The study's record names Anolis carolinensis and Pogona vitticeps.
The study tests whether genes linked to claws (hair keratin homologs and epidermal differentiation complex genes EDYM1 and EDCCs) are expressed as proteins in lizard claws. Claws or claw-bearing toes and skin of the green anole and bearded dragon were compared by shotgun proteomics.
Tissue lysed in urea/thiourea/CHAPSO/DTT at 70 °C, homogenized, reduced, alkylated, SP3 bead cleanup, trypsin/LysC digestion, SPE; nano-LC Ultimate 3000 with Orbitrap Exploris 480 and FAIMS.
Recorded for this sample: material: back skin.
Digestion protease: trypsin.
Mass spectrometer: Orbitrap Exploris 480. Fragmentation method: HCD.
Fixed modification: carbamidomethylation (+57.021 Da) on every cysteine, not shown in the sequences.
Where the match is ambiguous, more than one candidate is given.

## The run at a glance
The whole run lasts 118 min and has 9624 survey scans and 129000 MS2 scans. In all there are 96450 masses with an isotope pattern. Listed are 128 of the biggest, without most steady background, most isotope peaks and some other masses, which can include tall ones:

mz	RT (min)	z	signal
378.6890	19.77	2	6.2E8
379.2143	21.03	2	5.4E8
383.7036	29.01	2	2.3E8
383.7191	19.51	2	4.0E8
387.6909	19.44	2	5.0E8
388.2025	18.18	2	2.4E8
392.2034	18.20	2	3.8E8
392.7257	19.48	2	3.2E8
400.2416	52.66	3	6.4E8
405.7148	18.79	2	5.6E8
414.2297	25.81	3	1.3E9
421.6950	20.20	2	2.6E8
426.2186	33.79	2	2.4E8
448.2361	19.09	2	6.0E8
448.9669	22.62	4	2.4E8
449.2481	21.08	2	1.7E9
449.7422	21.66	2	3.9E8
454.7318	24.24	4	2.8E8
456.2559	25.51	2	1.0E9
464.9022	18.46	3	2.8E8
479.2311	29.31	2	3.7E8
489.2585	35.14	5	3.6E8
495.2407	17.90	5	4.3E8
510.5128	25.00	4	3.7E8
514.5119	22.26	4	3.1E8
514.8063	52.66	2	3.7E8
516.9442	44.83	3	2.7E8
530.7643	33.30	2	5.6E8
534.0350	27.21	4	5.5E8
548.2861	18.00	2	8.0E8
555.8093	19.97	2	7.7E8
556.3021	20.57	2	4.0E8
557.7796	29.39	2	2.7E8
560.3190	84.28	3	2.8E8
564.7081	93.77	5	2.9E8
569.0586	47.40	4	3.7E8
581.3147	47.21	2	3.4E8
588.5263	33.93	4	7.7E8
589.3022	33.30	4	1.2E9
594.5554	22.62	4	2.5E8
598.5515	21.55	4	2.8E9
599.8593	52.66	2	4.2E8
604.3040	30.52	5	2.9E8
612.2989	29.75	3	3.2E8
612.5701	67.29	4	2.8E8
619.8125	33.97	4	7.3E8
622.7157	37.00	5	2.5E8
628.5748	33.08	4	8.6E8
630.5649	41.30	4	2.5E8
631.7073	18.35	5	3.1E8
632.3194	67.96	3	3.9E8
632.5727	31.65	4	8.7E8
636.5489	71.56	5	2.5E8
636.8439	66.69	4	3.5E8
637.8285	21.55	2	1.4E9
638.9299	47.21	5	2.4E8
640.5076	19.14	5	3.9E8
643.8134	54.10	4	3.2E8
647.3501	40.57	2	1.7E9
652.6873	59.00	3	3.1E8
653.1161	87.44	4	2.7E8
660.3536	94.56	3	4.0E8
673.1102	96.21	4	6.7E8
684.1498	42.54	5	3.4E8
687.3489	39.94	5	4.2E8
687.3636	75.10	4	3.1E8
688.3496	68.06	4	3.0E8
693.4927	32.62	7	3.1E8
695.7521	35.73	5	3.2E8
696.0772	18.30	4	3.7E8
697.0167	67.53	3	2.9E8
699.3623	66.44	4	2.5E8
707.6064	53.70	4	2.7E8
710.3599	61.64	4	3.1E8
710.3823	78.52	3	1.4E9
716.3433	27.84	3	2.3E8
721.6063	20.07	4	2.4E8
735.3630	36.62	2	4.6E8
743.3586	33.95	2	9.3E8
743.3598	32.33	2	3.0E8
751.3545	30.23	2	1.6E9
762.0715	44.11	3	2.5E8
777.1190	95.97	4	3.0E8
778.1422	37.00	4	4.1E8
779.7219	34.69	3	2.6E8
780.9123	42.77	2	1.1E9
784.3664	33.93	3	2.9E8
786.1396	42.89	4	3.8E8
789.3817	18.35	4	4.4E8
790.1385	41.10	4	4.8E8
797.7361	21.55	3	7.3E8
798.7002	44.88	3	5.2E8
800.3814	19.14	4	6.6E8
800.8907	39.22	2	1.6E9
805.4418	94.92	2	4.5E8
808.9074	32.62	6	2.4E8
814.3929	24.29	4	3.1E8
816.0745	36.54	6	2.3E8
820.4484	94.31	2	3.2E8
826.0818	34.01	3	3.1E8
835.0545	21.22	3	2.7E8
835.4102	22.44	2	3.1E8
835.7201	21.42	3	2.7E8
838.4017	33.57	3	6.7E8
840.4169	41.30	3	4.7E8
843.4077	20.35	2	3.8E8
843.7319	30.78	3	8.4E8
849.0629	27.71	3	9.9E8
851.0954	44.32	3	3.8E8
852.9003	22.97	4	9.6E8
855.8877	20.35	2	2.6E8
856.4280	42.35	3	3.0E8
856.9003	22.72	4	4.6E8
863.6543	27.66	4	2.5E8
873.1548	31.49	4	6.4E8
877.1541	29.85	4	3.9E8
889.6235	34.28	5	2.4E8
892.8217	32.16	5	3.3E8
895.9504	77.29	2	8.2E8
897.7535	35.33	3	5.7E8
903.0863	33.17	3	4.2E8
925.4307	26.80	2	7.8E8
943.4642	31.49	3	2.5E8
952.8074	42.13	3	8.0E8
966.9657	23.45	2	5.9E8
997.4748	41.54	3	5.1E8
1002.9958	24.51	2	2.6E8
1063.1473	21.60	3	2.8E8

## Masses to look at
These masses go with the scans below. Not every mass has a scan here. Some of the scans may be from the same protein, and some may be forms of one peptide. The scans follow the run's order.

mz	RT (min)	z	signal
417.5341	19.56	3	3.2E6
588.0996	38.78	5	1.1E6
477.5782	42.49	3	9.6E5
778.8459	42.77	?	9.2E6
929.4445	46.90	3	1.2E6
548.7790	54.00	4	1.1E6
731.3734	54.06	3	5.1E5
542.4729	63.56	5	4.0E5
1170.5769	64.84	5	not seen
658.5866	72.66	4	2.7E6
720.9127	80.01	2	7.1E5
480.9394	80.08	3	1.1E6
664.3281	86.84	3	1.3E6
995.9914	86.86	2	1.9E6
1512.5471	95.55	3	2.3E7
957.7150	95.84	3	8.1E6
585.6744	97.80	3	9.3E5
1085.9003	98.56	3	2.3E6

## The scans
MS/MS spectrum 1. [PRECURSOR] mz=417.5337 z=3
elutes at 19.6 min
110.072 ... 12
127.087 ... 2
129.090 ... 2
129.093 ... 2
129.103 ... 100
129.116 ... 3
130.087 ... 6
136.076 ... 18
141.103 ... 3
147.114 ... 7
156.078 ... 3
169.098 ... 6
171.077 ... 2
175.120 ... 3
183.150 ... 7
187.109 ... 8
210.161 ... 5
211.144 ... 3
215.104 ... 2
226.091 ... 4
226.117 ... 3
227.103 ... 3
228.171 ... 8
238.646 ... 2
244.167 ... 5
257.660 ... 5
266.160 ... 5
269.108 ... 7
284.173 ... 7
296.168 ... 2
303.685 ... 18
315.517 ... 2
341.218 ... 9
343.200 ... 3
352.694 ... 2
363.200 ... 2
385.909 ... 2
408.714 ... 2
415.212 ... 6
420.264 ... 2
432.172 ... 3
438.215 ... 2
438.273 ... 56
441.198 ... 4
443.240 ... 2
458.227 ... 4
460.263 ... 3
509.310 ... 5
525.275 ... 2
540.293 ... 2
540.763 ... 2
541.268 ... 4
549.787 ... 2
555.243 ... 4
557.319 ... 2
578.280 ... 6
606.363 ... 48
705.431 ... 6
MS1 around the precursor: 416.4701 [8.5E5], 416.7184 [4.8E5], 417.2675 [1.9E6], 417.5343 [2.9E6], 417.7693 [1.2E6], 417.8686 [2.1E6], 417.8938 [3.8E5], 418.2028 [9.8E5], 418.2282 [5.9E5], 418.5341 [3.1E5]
Peak annotations: y1 147.114, y2 284.173, y3 415.212, y4 578.280, b3 343.200, b4 458.227, y1-H2O 129.103, y1-NH3 130.087, b2-H2O 226.117, b2-NH3 227.103, b4-NH3 441.198, b5-NH3 555.243, imm H 110.072, imm Y 136.076
Candidate peptides: {"KDVDNTYMHK": "95%"}
From: Keratin, type II cytoskeletal 75-like isoform X1 (LOC110090289, A0A6J0VFU1) (or a close relative)
Likely co-fragmented peptide: KVPAPPPK/2 at m/z 417.27, with b2 228.171, y2 244.167, y3 341.218, y4 438.273, y5 509.310, y6 606.363, y7 705.431

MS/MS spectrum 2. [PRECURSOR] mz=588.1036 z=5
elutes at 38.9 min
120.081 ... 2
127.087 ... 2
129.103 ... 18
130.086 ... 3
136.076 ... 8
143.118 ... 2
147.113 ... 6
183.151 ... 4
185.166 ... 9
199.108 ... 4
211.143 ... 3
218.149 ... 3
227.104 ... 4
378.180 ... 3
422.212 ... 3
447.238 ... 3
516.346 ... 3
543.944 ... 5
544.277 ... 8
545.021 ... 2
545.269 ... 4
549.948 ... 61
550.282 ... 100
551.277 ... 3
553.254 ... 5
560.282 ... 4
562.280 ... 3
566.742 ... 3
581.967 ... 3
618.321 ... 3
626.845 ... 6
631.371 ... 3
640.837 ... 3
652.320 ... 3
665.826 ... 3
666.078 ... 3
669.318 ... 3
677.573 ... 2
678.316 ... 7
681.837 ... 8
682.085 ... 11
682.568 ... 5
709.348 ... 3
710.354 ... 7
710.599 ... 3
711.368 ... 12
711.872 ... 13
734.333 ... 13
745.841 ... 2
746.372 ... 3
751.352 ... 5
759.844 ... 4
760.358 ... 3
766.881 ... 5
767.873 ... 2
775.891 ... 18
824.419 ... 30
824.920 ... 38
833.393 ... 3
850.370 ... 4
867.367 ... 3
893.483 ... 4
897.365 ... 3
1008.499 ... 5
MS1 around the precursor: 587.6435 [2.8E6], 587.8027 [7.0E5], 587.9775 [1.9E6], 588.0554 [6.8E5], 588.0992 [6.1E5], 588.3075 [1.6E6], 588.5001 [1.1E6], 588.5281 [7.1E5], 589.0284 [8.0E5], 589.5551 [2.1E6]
Peak annotations: y1 147.113, y4 553.254, y5 652.320, y7 893.483, y7++ 447.238, y8 1008.499, y10++ 618.321, b6 746.372, y1-H2O 129.103, y1-NH3 130.086, b9-NH3++ 551.277, imm F 120.081, imm Y 136.076
Candidate peptides: {"ENFNIKWVSQGGIVENIDQIVNEYK": "80%", "anything else": "20%"}
From: Adenylate kinase 7 (AK7, A0ABM5FBF3), if the peptide is right
Likely co-fragmented peptide: HQGVMVGMGQKDSYVGDEAQSK/4 at m/z 588.53, with b4 422.212, y5 562.280, b7 709.348, y7 734.333, y8 833.393

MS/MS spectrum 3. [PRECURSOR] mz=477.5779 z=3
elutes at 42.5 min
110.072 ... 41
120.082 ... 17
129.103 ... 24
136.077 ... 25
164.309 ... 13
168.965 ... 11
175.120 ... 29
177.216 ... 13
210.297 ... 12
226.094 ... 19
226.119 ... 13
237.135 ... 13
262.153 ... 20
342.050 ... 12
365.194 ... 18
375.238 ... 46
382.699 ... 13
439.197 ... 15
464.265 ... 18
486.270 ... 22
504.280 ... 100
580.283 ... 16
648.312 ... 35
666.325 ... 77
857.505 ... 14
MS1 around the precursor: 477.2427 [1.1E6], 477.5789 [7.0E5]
Peak annotations: y1 175.120, y2 262.153, y3 375.238, y4 504.280, y6++ 382.699, b3 365.194, b4 464.265, b6 666.325, y4-H2O 486.270, b6-H2O 648.312, int(HV) 237.135, int(HVDS) 439.197, imm H 110.072, imm Y 136.077
Candidate peptides: {"NIHVDSPYEISR picked at isotope +1": "99%"}
From: Dolichyl-diphosphooligosaccharide--protein glycosyltransferase subunit 1 (RPN1, A0A6J0U621)

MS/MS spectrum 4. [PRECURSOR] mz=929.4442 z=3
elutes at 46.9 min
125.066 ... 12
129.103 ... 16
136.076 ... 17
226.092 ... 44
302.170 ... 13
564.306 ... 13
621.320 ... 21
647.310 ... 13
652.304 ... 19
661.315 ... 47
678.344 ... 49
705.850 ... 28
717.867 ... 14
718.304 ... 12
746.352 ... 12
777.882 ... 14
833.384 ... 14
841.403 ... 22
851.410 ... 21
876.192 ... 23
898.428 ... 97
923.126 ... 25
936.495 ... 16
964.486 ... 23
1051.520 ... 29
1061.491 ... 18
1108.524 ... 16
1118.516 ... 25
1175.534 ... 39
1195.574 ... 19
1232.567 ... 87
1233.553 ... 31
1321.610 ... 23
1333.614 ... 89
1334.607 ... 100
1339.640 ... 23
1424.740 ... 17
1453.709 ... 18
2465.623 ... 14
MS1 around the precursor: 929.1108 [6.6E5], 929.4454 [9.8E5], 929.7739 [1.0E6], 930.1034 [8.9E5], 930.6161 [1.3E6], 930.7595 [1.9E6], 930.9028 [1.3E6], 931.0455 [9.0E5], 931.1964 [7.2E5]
Peak annotations: y6 564.306, y7 621.320, y8 678.344, y9 841.403, y10 898.428, y11 1061.491, y12 1118.516, y13 1175.534, y14 1232.567, y15 1333.614, b9 851.410, b10 964.486, b11 1051.520, b13 1195.574, b15 1339.640, y1-H2O 129.103, y8-NH3 661.315, b8-H2O 746.352, b9-H2O 833.384, b15-H2O 1321.610, a10 936.495, int(SIT) 302.170, imm Y 136.076, y15 isotope 1334.607
Candidate peptides: {"TGRFSTGGSLSGSGSITGGGYGYGGGSSSVK picked at isotope +1": "99%"}
From: Keratin, type II cytoskeletal 75-like isoform X1 (LOC110090289, A0A6J0VFU1) (or a close relative)

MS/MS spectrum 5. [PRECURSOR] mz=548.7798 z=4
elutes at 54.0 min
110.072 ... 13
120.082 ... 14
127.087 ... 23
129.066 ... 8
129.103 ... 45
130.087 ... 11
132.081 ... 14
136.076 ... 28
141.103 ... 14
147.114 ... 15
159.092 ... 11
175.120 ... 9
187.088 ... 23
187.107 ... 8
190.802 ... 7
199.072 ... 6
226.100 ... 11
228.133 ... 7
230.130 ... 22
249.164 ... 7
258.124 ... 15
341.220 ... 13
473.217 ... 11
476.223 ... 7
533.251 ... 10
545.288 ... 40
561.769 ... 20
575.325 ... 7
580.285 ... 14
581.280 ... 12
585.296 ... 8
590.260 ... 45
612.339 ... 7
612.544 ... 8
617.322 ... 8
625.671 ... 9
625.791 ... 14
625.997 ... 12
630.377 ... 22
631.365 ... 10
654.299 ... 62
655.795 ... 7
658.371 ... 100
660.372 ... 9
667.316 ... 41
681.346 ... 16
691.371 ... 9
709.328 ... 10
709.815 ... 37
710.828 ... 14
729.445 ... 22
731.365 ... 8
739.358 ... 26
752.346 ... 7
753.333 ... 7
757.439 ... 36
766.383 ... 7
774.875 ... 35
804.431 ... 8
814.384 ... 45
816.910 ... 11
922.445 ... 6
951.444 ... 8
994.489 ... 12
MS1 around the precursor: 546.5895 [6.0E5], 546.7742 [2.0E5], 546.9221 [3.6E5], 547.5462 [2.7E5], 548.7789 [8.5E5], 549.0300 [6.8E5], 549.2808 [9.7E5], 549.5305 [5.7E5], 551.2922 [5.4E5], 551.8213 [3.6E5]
Peak annotations: y1 175.120, y6 580.285, y7 667.316, y8 814.384, y9 951.444, y9++ 476.223, y11++ 533.251, y14++ 625.791, y15++ 654.299, b5 545.288, b6 658.371, b7 757.439, y16-H2O++ 709.328, y16-NH3++ 709.815, b2-NH3++ 127.087, b15-NH3++ 681.346, a6 630.377, a7 729.445, precursor+++ 731.365, int(GA) 129.066, int(VQ) 228.133, int(LVQ) 341.220, imm H 110.072, imm F 120.082
Candidate peptides: {"RISMGLVQGAGGGGHFSGGFSGR": "99%"}
From: Keratin, type II cytoskeletal 75-like isoform X1 (LOC110090289, A0A6J0VFU1) (or a close relative)

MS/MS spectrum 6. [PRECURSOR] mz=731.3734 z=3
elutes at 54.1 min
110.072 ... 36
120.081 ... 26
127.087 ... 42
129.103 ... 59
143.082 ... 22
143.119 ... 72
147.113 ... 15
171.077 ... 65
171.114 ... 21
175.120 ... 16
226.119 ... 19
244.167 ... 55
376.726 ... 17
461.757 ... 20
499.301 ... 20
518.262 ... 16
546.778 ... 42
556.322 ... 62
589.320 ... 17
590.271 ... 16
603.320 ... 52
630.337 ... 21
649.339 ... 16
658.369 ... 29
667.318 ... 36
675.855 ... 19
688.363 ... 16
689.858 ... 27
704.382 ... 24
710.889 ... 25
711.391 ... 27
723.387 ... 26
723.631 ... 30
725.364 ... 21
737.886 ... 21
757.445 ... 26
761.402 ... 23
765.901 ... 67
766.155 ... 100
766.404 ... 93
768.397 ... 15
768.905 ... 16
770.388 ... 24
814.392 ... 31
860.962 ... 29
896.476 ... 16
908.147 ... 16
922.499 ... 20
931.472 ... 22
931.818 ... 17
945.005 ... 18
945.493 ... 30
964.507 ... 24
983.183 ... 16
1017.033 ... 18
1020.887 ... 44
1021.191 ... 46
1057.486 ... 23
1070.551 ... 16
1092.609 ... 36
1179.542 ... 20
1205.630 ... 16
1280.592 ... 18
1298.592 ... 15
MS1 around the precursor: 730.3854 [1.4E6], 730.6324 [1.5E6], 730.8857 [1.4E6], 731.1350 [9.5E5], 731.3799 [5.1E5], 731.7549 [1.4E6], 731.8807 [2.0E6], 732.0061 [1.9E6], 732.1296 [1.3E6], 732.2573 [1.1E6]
Same neutral mass as scan 5, at another charge and at about the same time. Recurring here: scan 5's b6, b7, y1, y7 and y8.
Peak annotations: y1 175.120, y7 667.318, y8 814.392, y13 1179.542, y13++ 590.271, b6 658.369, b7 757.445, b15++ 689.858, b2-NH3++ 127.087, precursor-H2O+++ 725.364, imm H 110.072, imm F 120.081
Candidate peptides: {"RISMGLVQGAGGGGHFSGGFSGR": "90%"}
From: Keratin, type II cytoskeletal 75-like isoform X1 (LOC110090289, A0A6J0VFU1) (or a close relative)

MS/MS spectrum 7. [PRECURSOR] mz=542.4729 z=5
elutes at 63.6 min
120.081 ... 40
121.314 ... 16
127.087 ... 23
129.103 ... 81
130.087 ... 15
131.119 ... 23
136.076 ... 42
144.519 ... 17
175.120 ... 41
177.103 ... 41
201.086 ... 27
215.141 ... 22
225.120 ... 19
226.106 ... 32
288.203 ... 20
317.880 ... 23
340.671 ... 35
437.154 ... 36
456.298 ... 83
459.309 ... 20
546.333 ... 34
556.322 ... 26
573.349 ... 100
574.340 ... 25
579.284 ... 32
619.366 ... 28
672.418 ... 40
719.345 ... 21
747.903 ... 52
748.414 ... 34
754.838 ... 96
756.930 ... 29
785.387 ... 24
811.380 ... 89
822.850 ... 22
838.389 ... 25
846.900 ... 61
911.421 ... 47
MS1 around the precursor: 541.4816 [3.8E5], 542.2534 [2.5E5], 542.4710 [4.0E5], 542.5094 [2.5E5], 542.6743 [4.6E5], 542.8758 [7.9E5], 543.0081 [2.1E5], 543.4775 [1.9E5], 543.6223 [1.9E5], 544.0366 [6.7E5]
Peak annotations: y1 175.120, y2 288.203, y3 459.309, y4 573.349, y5 672.418, b13++ 754.838, b14++ 811.380, b15++ 846.900, b16++ 911.421, y4-NH3 556.322, b15-NH3++ 838.389, int(EA) 201.086
Candidate peptides: {"AQHELEEAEERADIAESQVNK[Carbamyl]LR": "40%", "anything else": "60%"}
From: Myosin-3 (LOC110075072, A0ABM5FM89), if the peptide is right

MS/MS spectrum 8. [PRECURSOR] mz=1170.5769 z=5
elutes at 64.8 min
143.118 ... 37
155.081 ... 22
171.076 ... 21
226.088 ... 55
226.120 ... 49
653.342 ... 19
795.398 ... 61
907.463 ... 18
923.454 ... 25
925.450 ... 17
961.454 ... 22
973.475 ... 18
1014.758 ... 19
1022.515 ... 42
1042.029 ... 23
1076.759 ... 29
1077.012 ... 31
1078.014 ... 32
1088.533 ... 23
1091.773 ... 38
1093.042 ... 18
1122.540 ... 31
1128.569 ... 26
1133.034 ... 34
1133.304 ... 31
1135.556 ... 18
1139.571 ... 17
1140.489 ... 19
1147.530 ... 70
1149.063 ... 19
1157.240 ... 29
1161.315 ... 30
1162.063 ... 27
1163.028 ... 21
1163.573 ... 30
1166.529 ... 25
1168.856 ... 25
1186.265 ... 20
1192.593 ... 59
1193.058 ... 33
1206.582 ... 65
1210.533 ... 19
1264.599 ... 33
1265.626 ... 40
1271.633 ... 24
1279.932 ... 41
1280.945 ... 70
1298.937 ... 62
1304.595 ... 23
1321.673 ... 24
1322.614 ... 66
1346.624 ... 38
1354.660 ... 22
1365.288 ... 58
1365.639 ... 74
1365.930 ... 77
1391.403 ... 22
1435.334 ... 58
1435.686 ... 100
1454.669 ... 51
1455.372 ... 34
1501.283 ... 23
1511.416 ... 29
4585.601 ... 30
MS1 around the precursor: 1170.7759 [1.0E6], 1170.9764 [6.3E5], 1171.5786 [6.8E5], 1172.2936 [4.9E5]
Peak annotations: none made
Candidate peptides: none found

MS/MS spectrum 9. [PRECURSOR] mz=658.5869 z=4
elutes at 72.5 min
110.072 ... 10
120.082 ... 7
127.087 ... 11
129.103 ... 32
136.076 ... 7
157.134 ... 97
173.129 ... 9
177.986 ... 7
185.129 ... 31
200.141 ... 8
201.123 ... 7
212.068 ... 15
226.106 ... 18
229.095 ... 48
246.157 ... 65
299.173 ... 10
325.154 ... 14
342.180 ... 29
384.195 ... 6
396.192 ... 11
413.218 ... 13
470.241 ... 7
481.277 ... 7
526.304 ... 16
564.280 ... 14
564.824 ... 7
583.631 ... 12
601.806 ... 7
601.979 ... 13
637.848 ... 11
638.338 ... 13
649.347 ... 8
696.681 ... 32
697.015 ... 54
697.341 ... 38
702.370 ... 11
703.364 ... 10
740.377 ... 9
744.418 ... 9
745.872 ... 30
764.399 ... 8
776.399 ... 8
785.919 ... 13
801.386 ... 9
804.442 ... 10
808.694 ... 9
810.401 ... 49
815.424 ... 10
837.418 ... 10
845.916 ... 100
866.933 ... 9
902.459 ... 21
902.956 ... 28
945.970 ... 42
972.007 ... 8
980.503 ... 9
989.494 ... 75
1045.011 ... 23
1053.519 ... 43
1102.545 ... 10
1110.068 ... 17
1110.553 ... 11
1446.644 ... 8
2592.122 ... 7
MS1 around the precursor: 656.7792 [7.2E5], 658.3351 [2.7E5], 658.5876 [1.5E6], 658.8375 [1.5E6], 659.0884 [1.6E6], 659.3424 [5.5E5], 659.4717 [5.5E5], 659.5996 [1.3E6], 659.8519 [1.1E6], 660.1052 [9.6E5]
Peak annotations: y2 246.157, y7 804.442, y11++ 637.848, y12++ 702.370, y13++ 745.872, y14++ 810.401, y15++ 845.916, y15+++ 564.280, y16++ 902.459, y16+++ 601.979, y17++ 945.970, y18++ 989.494, y19++ 1053.519, y20++ 1110.068, y20+++ 740.377, b2 185.129, b3 299.173, b4 413.218, b5 526.304, y14-H2O++ 801.386, y15-NH3++ 837.418, y18-H2O++ 980.503, y19-NH3++ 1045.011, b4-NH3 396.192, a2 157.134, int(SI-CO) 173.129, int(SI) 201.123, int(NN) 229.095, int(INN) 342.180, int(NNLQ) 470.241, y16++ isotope 902.956
Candidate peptides: {"AINNLQSSIAESEQRGEMALKDAR": "99%"}
From: Keratin, type II cytoskeletal 75-like isoform X1 (LOC110090289, A0A6J0VFU1) (or a close relative)

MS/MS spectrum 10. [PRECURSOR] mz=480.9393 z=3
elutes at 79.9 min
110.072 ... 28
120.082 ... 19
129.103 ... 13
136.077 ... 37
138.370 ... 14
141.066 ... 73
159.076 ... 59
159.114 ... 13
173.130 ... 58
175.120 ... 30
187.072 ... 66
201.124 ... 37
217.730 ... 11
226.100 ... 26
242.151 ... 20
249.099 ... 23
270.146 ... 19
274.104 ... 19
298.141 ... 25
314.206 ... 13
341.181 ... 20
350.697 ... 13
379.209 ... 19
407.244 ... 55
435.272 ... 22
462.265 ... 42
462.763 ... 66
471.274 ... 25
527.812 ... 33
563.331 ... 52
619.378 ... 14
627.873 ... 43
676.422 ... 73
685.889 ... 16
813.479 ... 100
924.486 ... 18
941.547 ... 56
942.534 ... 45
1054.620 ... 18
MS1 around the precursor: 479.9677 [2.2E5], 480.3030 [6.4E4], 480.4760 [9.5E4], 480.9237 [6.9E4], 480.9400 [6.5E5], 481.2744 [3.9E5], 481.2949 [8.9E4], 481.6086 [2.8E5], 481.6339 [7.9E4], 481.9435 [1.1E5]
Peak annotations: y1 175.120, y3 435.272, y4 563.331, y5 676.422, y6 813.479, y6++ 407.244, y7 941.547, y7++ 471.274, y8 1054.620, y8++ 527.812, y10++ 627.873, b2 187.072, b3 274.104, y7-NH3++ 462.763, a2 159.076, int(SL-CO) 173.130, int(SL) 201.124, int(IQ) 242.151, int(IQH) 379.209, imm H 110.072, imm F 120.082
Candidate peptides: {"ADSLIQHIQFLR": "99%"}
From: Keratin, type II cytoskeletal 75-like isoform X1 (LOC110090289, A0A6J0VFU1) (or a close relative)

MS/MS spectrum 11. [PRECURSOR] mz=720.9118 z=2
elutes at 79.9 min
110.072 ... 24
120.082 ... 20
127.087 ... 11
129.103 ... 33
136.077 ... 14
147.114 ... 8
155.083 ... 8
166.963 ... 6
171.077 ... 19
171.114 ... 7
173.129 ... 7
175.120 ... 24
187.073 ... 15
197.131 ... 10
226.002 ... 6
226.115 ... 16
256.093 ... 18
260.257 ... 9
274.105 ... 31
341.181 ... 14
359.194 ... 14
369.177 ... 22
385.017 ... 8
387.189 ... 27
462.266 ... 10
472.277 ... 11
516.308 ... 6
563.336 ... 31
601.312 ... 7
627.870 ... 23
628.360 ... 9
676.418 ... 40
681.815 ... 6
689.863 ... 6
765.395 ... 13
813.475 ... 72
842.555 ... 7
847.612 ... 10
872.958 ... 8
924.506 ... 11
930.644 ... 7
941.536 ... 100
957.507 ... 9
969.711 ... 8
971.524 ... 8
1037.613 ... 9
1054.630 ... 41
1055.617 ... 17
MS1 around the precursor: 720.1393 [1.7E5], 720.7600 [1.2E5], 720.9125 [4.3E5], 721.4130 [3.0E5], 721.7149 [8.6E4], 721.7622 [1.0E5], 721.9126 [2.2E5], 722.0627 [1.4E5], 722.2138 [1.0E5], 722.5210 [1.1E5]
Same neutral mass as scan 10, at another charge and at about the same time. The peaks in common include that scan's b3, y1, y4, y5, y6, y7, y8 and y10++.
Peak annotations: y1 175.120, y4 563.336, y5 676.418, y6 813.475, y7 941.536, y8 1054.630, y10++ 627.870, b2 187.073, b3 274.105, b4 387.189, b7 765.395, y7-NH3 924.506, b3-H2O 256.093, b4-H2O 369.177, a4 359.194, imm H 110.072, imm F 120.082
Candidate peptides: {"ADSLIQHIQFLR": "90%"}
From: Keratin, type II cytoskeletal 75-like isoform X1 (LOC110090289, A0A6J0VFU1) (or a close relative)

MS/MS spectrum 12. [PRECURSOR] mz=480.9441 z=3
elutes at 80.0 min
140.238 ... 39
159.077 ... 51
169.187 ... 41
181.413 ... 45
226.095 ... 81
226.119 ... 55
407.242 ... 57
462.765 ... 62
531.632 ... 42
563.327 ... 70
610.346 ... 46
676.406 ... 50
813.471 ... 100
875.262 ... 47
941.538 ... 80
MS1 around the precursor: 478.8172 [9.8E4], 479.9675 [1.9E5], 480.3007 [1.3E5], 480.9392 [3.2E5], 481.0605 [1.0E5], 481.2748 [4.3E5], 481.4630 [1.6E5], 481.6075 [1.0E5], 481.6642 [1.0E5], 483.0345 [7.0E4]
The same neutral mass as scan 11, at another charge and at about the same time. Recurring here: that scan's y4, y5, y6 and y7.
Peak annotations: y4 563.327, y5 676.406, y6 813.471, y6++ 407.242, y7 941.538, y7-NH3++ 462.765, a2 159.077
Candidate peptides: {"ADSLIQHIQFLR": "90%"}
From: Keratin, type II cytoskeletal 75-like isoform X1 (LOC110090289, A0A6J0VFU1) (or a close relative)

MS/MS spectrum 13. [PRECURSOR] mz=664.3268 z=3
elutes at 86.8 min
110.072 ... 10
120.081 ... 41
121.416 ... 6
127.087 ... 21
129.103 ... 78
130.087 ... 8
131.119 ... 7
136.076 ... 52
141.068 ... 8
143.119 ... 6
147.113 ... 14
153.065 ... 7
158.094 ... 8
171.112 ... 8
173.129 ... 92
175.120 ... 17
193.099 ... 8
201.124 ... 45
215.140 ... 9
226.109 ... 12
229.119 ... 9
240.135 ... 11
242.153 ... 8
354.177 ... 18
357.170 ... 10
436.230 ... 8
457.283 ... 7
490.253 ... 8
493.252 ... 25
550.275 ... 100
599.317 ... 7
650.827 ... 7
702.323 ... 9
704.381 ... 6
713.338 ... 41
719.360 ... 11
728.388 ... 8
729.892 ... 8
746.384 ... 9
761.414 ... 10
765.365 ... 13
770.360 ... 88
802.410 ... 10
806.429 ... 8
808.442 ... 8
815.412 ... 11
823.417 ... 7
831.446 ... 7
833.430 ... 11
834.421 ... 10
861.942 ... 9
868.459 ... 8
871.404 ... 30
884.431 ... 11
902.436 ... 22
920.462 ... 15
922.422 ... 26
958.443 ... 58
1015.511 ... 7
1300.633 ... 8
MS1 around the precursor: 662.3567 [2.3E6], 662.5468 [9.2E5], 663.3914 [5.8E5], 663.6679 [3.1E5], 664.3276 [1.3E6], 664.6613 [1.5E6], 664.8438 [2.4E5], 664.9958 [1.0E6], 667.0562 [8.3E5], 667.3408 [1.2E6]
Peak annotations: y1 175.120, y4 436.230, y5 493.252, y6 550.275, y7 713.338, y7++ 357.170, y8 770.360, y9 871.404, y10 958.443, b2 201.124, b8 599.317, b9 746.384, y1-NH3 158.094, b3-H2O 240.135, b5-H2O 354.177, b10-H2O 815.412, b11-H2O 902.436, b12-H2O 1015.511, a2 173.129, int(LG-CO) 143.119, int(LG) 171.112, imm F 120.081, imm Y 136.076
Candidate peptides: {"SLGGGLGGFSSLSTGYGGFGGR": "99%"}
From: Keratin, type II cytoskeletal 75-like isoform X1 (LOC110090289, A0A6J0VFU1) (or a close relative)

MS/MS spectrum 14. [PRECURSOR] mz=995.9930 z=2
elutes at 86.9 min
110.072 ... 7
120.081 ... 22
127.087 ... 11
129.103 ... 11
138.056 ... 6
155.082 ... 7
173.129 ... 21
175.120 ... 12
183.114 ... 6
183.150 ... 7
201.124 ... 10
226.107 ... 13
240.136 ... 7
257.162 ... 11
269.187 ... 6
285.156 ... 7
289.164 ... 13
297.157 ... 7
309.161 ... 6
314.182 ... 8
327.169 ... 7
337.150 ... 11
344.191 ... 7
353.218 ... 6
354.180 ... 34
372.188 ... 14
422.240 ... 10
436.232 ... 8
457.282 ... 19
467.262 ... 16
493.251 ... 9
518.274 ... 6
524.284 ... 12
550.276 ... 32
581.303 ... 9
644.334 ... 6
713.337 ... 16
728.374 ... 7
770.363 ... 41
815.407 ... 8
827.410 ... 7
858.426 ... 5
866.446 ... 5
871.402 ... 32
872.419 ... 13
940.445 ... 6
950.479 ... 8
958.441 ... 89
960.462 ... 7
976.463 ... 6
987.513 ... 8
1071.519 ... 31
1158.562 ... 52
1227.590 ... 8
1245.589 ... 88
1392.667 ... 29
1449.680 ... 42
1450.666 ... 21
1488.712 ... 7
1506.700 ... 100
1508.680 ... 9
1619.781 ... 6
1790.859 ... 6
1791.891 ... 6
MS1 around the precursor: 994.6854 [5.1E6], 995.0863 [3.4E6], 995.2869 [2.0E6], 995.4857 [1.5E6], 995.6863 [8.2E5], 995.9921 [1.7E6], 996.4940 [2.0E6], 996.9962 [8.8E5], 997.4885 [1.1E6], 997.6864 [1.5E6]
Same neutral mass as scan 13, at another charge and at about the same time. Recurring here: scan 13's y1, y4, y5, y6, y7, y8, y9 and y10.
Peak annotations: y1 175.120, y3 289.164, y4 436.232, y5 493.251, y6 550.276, y7 713.337, y8 770.363, y9 871.402, y10 958.441, y11 1071.519, y12 1158.562, y13 1245.589, y14 1392.667, y15 1449.680, y16 1506.700, y17 1619.781, y20 1790.859, b2 201.124, b5 372.188, y10-H2O 940.445, y13-H2O 1227.590, y16-H2O 1488.712, y19-H2O++ 858.426, b2-H2O 183.114, b3-H2O 240.136, b4-H2O 297.157, b5-H2O 354.180, b6-H2O 467.262, b7-H2O 524.284, b8-H2O 581.303, b9-H2O 728.374, b10-H2O 815.407, a2 173.129, a5 344.191, int(LGGG) 285.156, imm F 120.081
Candidate peptides: {"SLGGGLGGFSSLSTGYGGFGGR": "99%"}
From: Keratin, type II cytoskeletal 75-like isoform X1 (LOC110090289, A0A6J0VFU1) (or a close relative)

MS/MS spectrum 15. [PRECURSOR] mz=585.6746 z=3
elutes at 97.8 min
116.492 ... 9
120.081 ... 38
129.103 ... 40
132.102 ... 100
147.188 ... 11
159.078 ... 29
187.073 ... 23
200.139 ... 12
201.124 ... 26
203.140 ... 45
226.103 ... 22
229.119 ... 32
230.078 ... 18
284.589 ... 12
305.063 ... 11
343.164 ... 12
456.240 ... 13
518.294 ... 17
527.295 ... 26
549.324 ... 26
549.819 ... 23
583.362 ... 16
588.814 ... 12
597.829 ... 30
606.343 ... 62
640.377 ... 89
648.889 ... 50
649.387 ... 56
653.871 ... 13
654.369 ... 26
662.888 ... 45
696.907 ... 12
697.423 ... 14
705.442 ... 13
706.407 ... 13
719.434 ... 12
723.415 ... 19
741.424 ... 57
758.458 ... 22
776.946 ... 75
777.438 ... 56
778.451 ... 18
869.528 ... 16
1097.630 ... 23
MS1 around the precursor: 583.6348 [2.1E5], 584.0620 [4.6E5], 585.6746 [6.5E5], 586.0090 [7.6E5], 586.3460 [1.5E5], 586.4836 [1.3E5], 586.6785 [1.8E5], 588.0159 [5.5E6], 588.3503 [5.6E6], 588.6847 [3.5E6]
Peak annotations: y1 132.102, y2 203.140, b4 527.295, b5 640.377, b6 741.424, b7 869.528, b9 1097.630, b9++ 549.324, b10++ 606.343, b11++ 662.888, b12++ 719.434, b13++ 776.946, y10-NH3++ 549.819, b6-H2O 723.415, b10-NH3++ 597.829, b11-H2O++ 653.871, b11-NH3++ 654.369, int(DA-CO) 159.078, int(DA) 187.073, int(ID-CO) 201.124, int(ID) 229.119, int(DN) 230.078, int(IDN) 343.164
Candidate peptides: {"RQELITKIDNILDAL": "99%"}
From: Dolichyl-diphosphooligosaccharide--protein glycosyltransferase subunit 1 (RPN1, A0A6J0U621)

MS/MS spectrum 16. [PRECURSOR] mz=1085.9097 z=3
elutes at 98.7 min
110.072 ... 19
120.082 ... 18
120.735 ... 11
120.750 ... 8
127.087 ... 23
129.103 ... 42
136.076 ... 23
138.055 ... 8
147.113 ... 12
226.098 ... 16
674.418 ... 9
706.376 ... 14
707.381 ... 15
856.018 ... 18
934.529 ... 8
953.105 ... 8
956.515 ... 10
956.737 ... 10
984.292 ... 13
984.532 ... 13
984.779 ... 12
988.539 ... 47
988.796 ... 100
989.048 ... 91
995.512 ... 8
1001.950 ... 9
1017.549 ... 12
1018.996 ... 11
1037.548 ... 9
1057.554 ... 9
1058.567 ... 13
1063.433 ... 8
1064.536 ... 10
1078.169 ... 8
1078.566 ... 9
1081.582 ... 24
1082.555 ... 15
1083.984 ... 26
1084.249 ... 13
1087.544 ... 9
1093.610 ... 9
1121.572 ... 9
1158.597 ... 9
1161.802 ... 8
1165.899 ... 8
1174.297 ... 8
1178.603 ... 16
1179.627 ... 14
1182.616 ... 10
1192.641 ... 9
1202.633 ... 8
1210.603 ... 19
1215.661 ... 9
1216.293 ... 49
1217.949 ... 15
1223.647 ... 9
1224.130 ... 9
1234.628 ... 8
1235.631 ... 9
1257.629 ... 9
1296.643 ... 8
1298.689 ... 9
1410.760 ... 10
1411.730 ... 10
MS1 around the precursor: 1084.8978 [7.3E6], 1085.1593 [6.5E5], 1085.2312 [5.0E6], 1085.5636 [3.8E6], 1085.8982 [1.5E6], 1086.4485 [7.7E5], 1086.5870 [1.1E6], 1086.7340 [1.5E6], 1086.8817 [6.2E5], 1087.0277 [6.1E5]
Peak annotations: none made
Candidate peptides: unassigned

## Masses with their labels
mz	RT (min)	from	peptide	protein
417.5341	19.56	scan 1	KDVDNTYMHK	Keratin, type II cytoskeletal 75-like isoform X1 (A0A6J0VFU1) (or a close relative)
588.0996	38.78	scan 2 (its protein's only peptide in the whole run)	ENFNIKWVSQGGIVENIDQIVNEYK (uncertain)	AK7, if the peptide is right (rests on one peptide)
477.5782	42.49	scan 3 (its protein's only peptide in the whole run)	NIHVDSPYEISR picked at isotope +1	RPN1 (rests on one peptide)
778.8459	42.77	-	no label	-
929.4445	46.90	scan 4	TGRFSTGGSLSGSGSITGGGYGYGGGSSSVK picked at isotope +1	Keratin, type II cytoskeletal 75-like isoform X1 (A0A6J0VFU1) (or a close relative)
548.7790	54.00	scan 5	RISMGLVQGAGGGGHFSGGFSGR	Keratin, type II cytoskeletal 75-like isoform X1 (A0A6J0VFU1) (or a close relative)
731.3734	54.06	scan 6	RISMGLVQGAGGGGHFSGGFSGR	Keratin, type II cytoskeletal 75-like isoform X1 (A0A6J0VFU1) (or a close relative)
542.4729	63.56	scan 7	AQHELEEAEERADIAESQVNK[Carbamyl]LR (only a guess)	Myosin-3 (A0ABM5FM89), if the peptide is right
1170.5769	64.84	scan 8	no label	-
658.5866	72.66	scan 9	AINNLQSSIAESEQRGEMALKDAR	Keratin, type II cytoskeletal 75-like isoform X1 (A0A6J0VFU1) (or a close relative)
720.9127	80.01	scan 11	ADSLIQHIQFLR	Keratin, type II cytoskeletal 75-like isoform X1 (A0A6J0VFU1) (or a close relative)
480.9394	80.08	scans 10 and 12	ADSLIQHIQFLR	Keratin, type II cytoskeletal 75-like isoform X1 (A0A6J0VFU1) (or a close relative)
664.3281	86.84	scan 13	SLGGGLGGFSSLSTGYGGFGGR	Keratin, type II cytoskeletal 75-like isoform X1 (A0A6J0VFU1) (or a close relative)
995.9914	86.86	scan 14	SLGGGLGGFSSLSTGYGGFGGR	Keratin, type II cytoskeletal 75-like isoform X1 (A0A6J0VFU1) (or a close relative)
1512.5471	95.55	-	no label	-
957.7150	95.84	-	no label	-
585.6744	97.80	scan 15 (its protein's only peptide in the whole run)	RQELITKIDNILDAL	RPN1 (rests on one peptide)
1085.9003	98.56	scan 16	no label	-

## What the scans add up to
- Scans 1, 4, 5, 6, 9, 10, 11, 12, 13 and 14: 6 peptides of Keratin, type II cytoskeletal 75-like isoform X1 (LOC110090289, A0A6J0VFU1). These scans cover residues 60-104, 294-303, 310-321, 423-446 and 570-600 of its 613 residues.
- Scans 3 and 15: 2 peptides of Dolichyl-diphosphooligosaccharide--protein glycosyltransferase subunit 1 (RPN1, A0A6J0U621). These scans cover residues 372-383 and 585-599 of its 599 residues.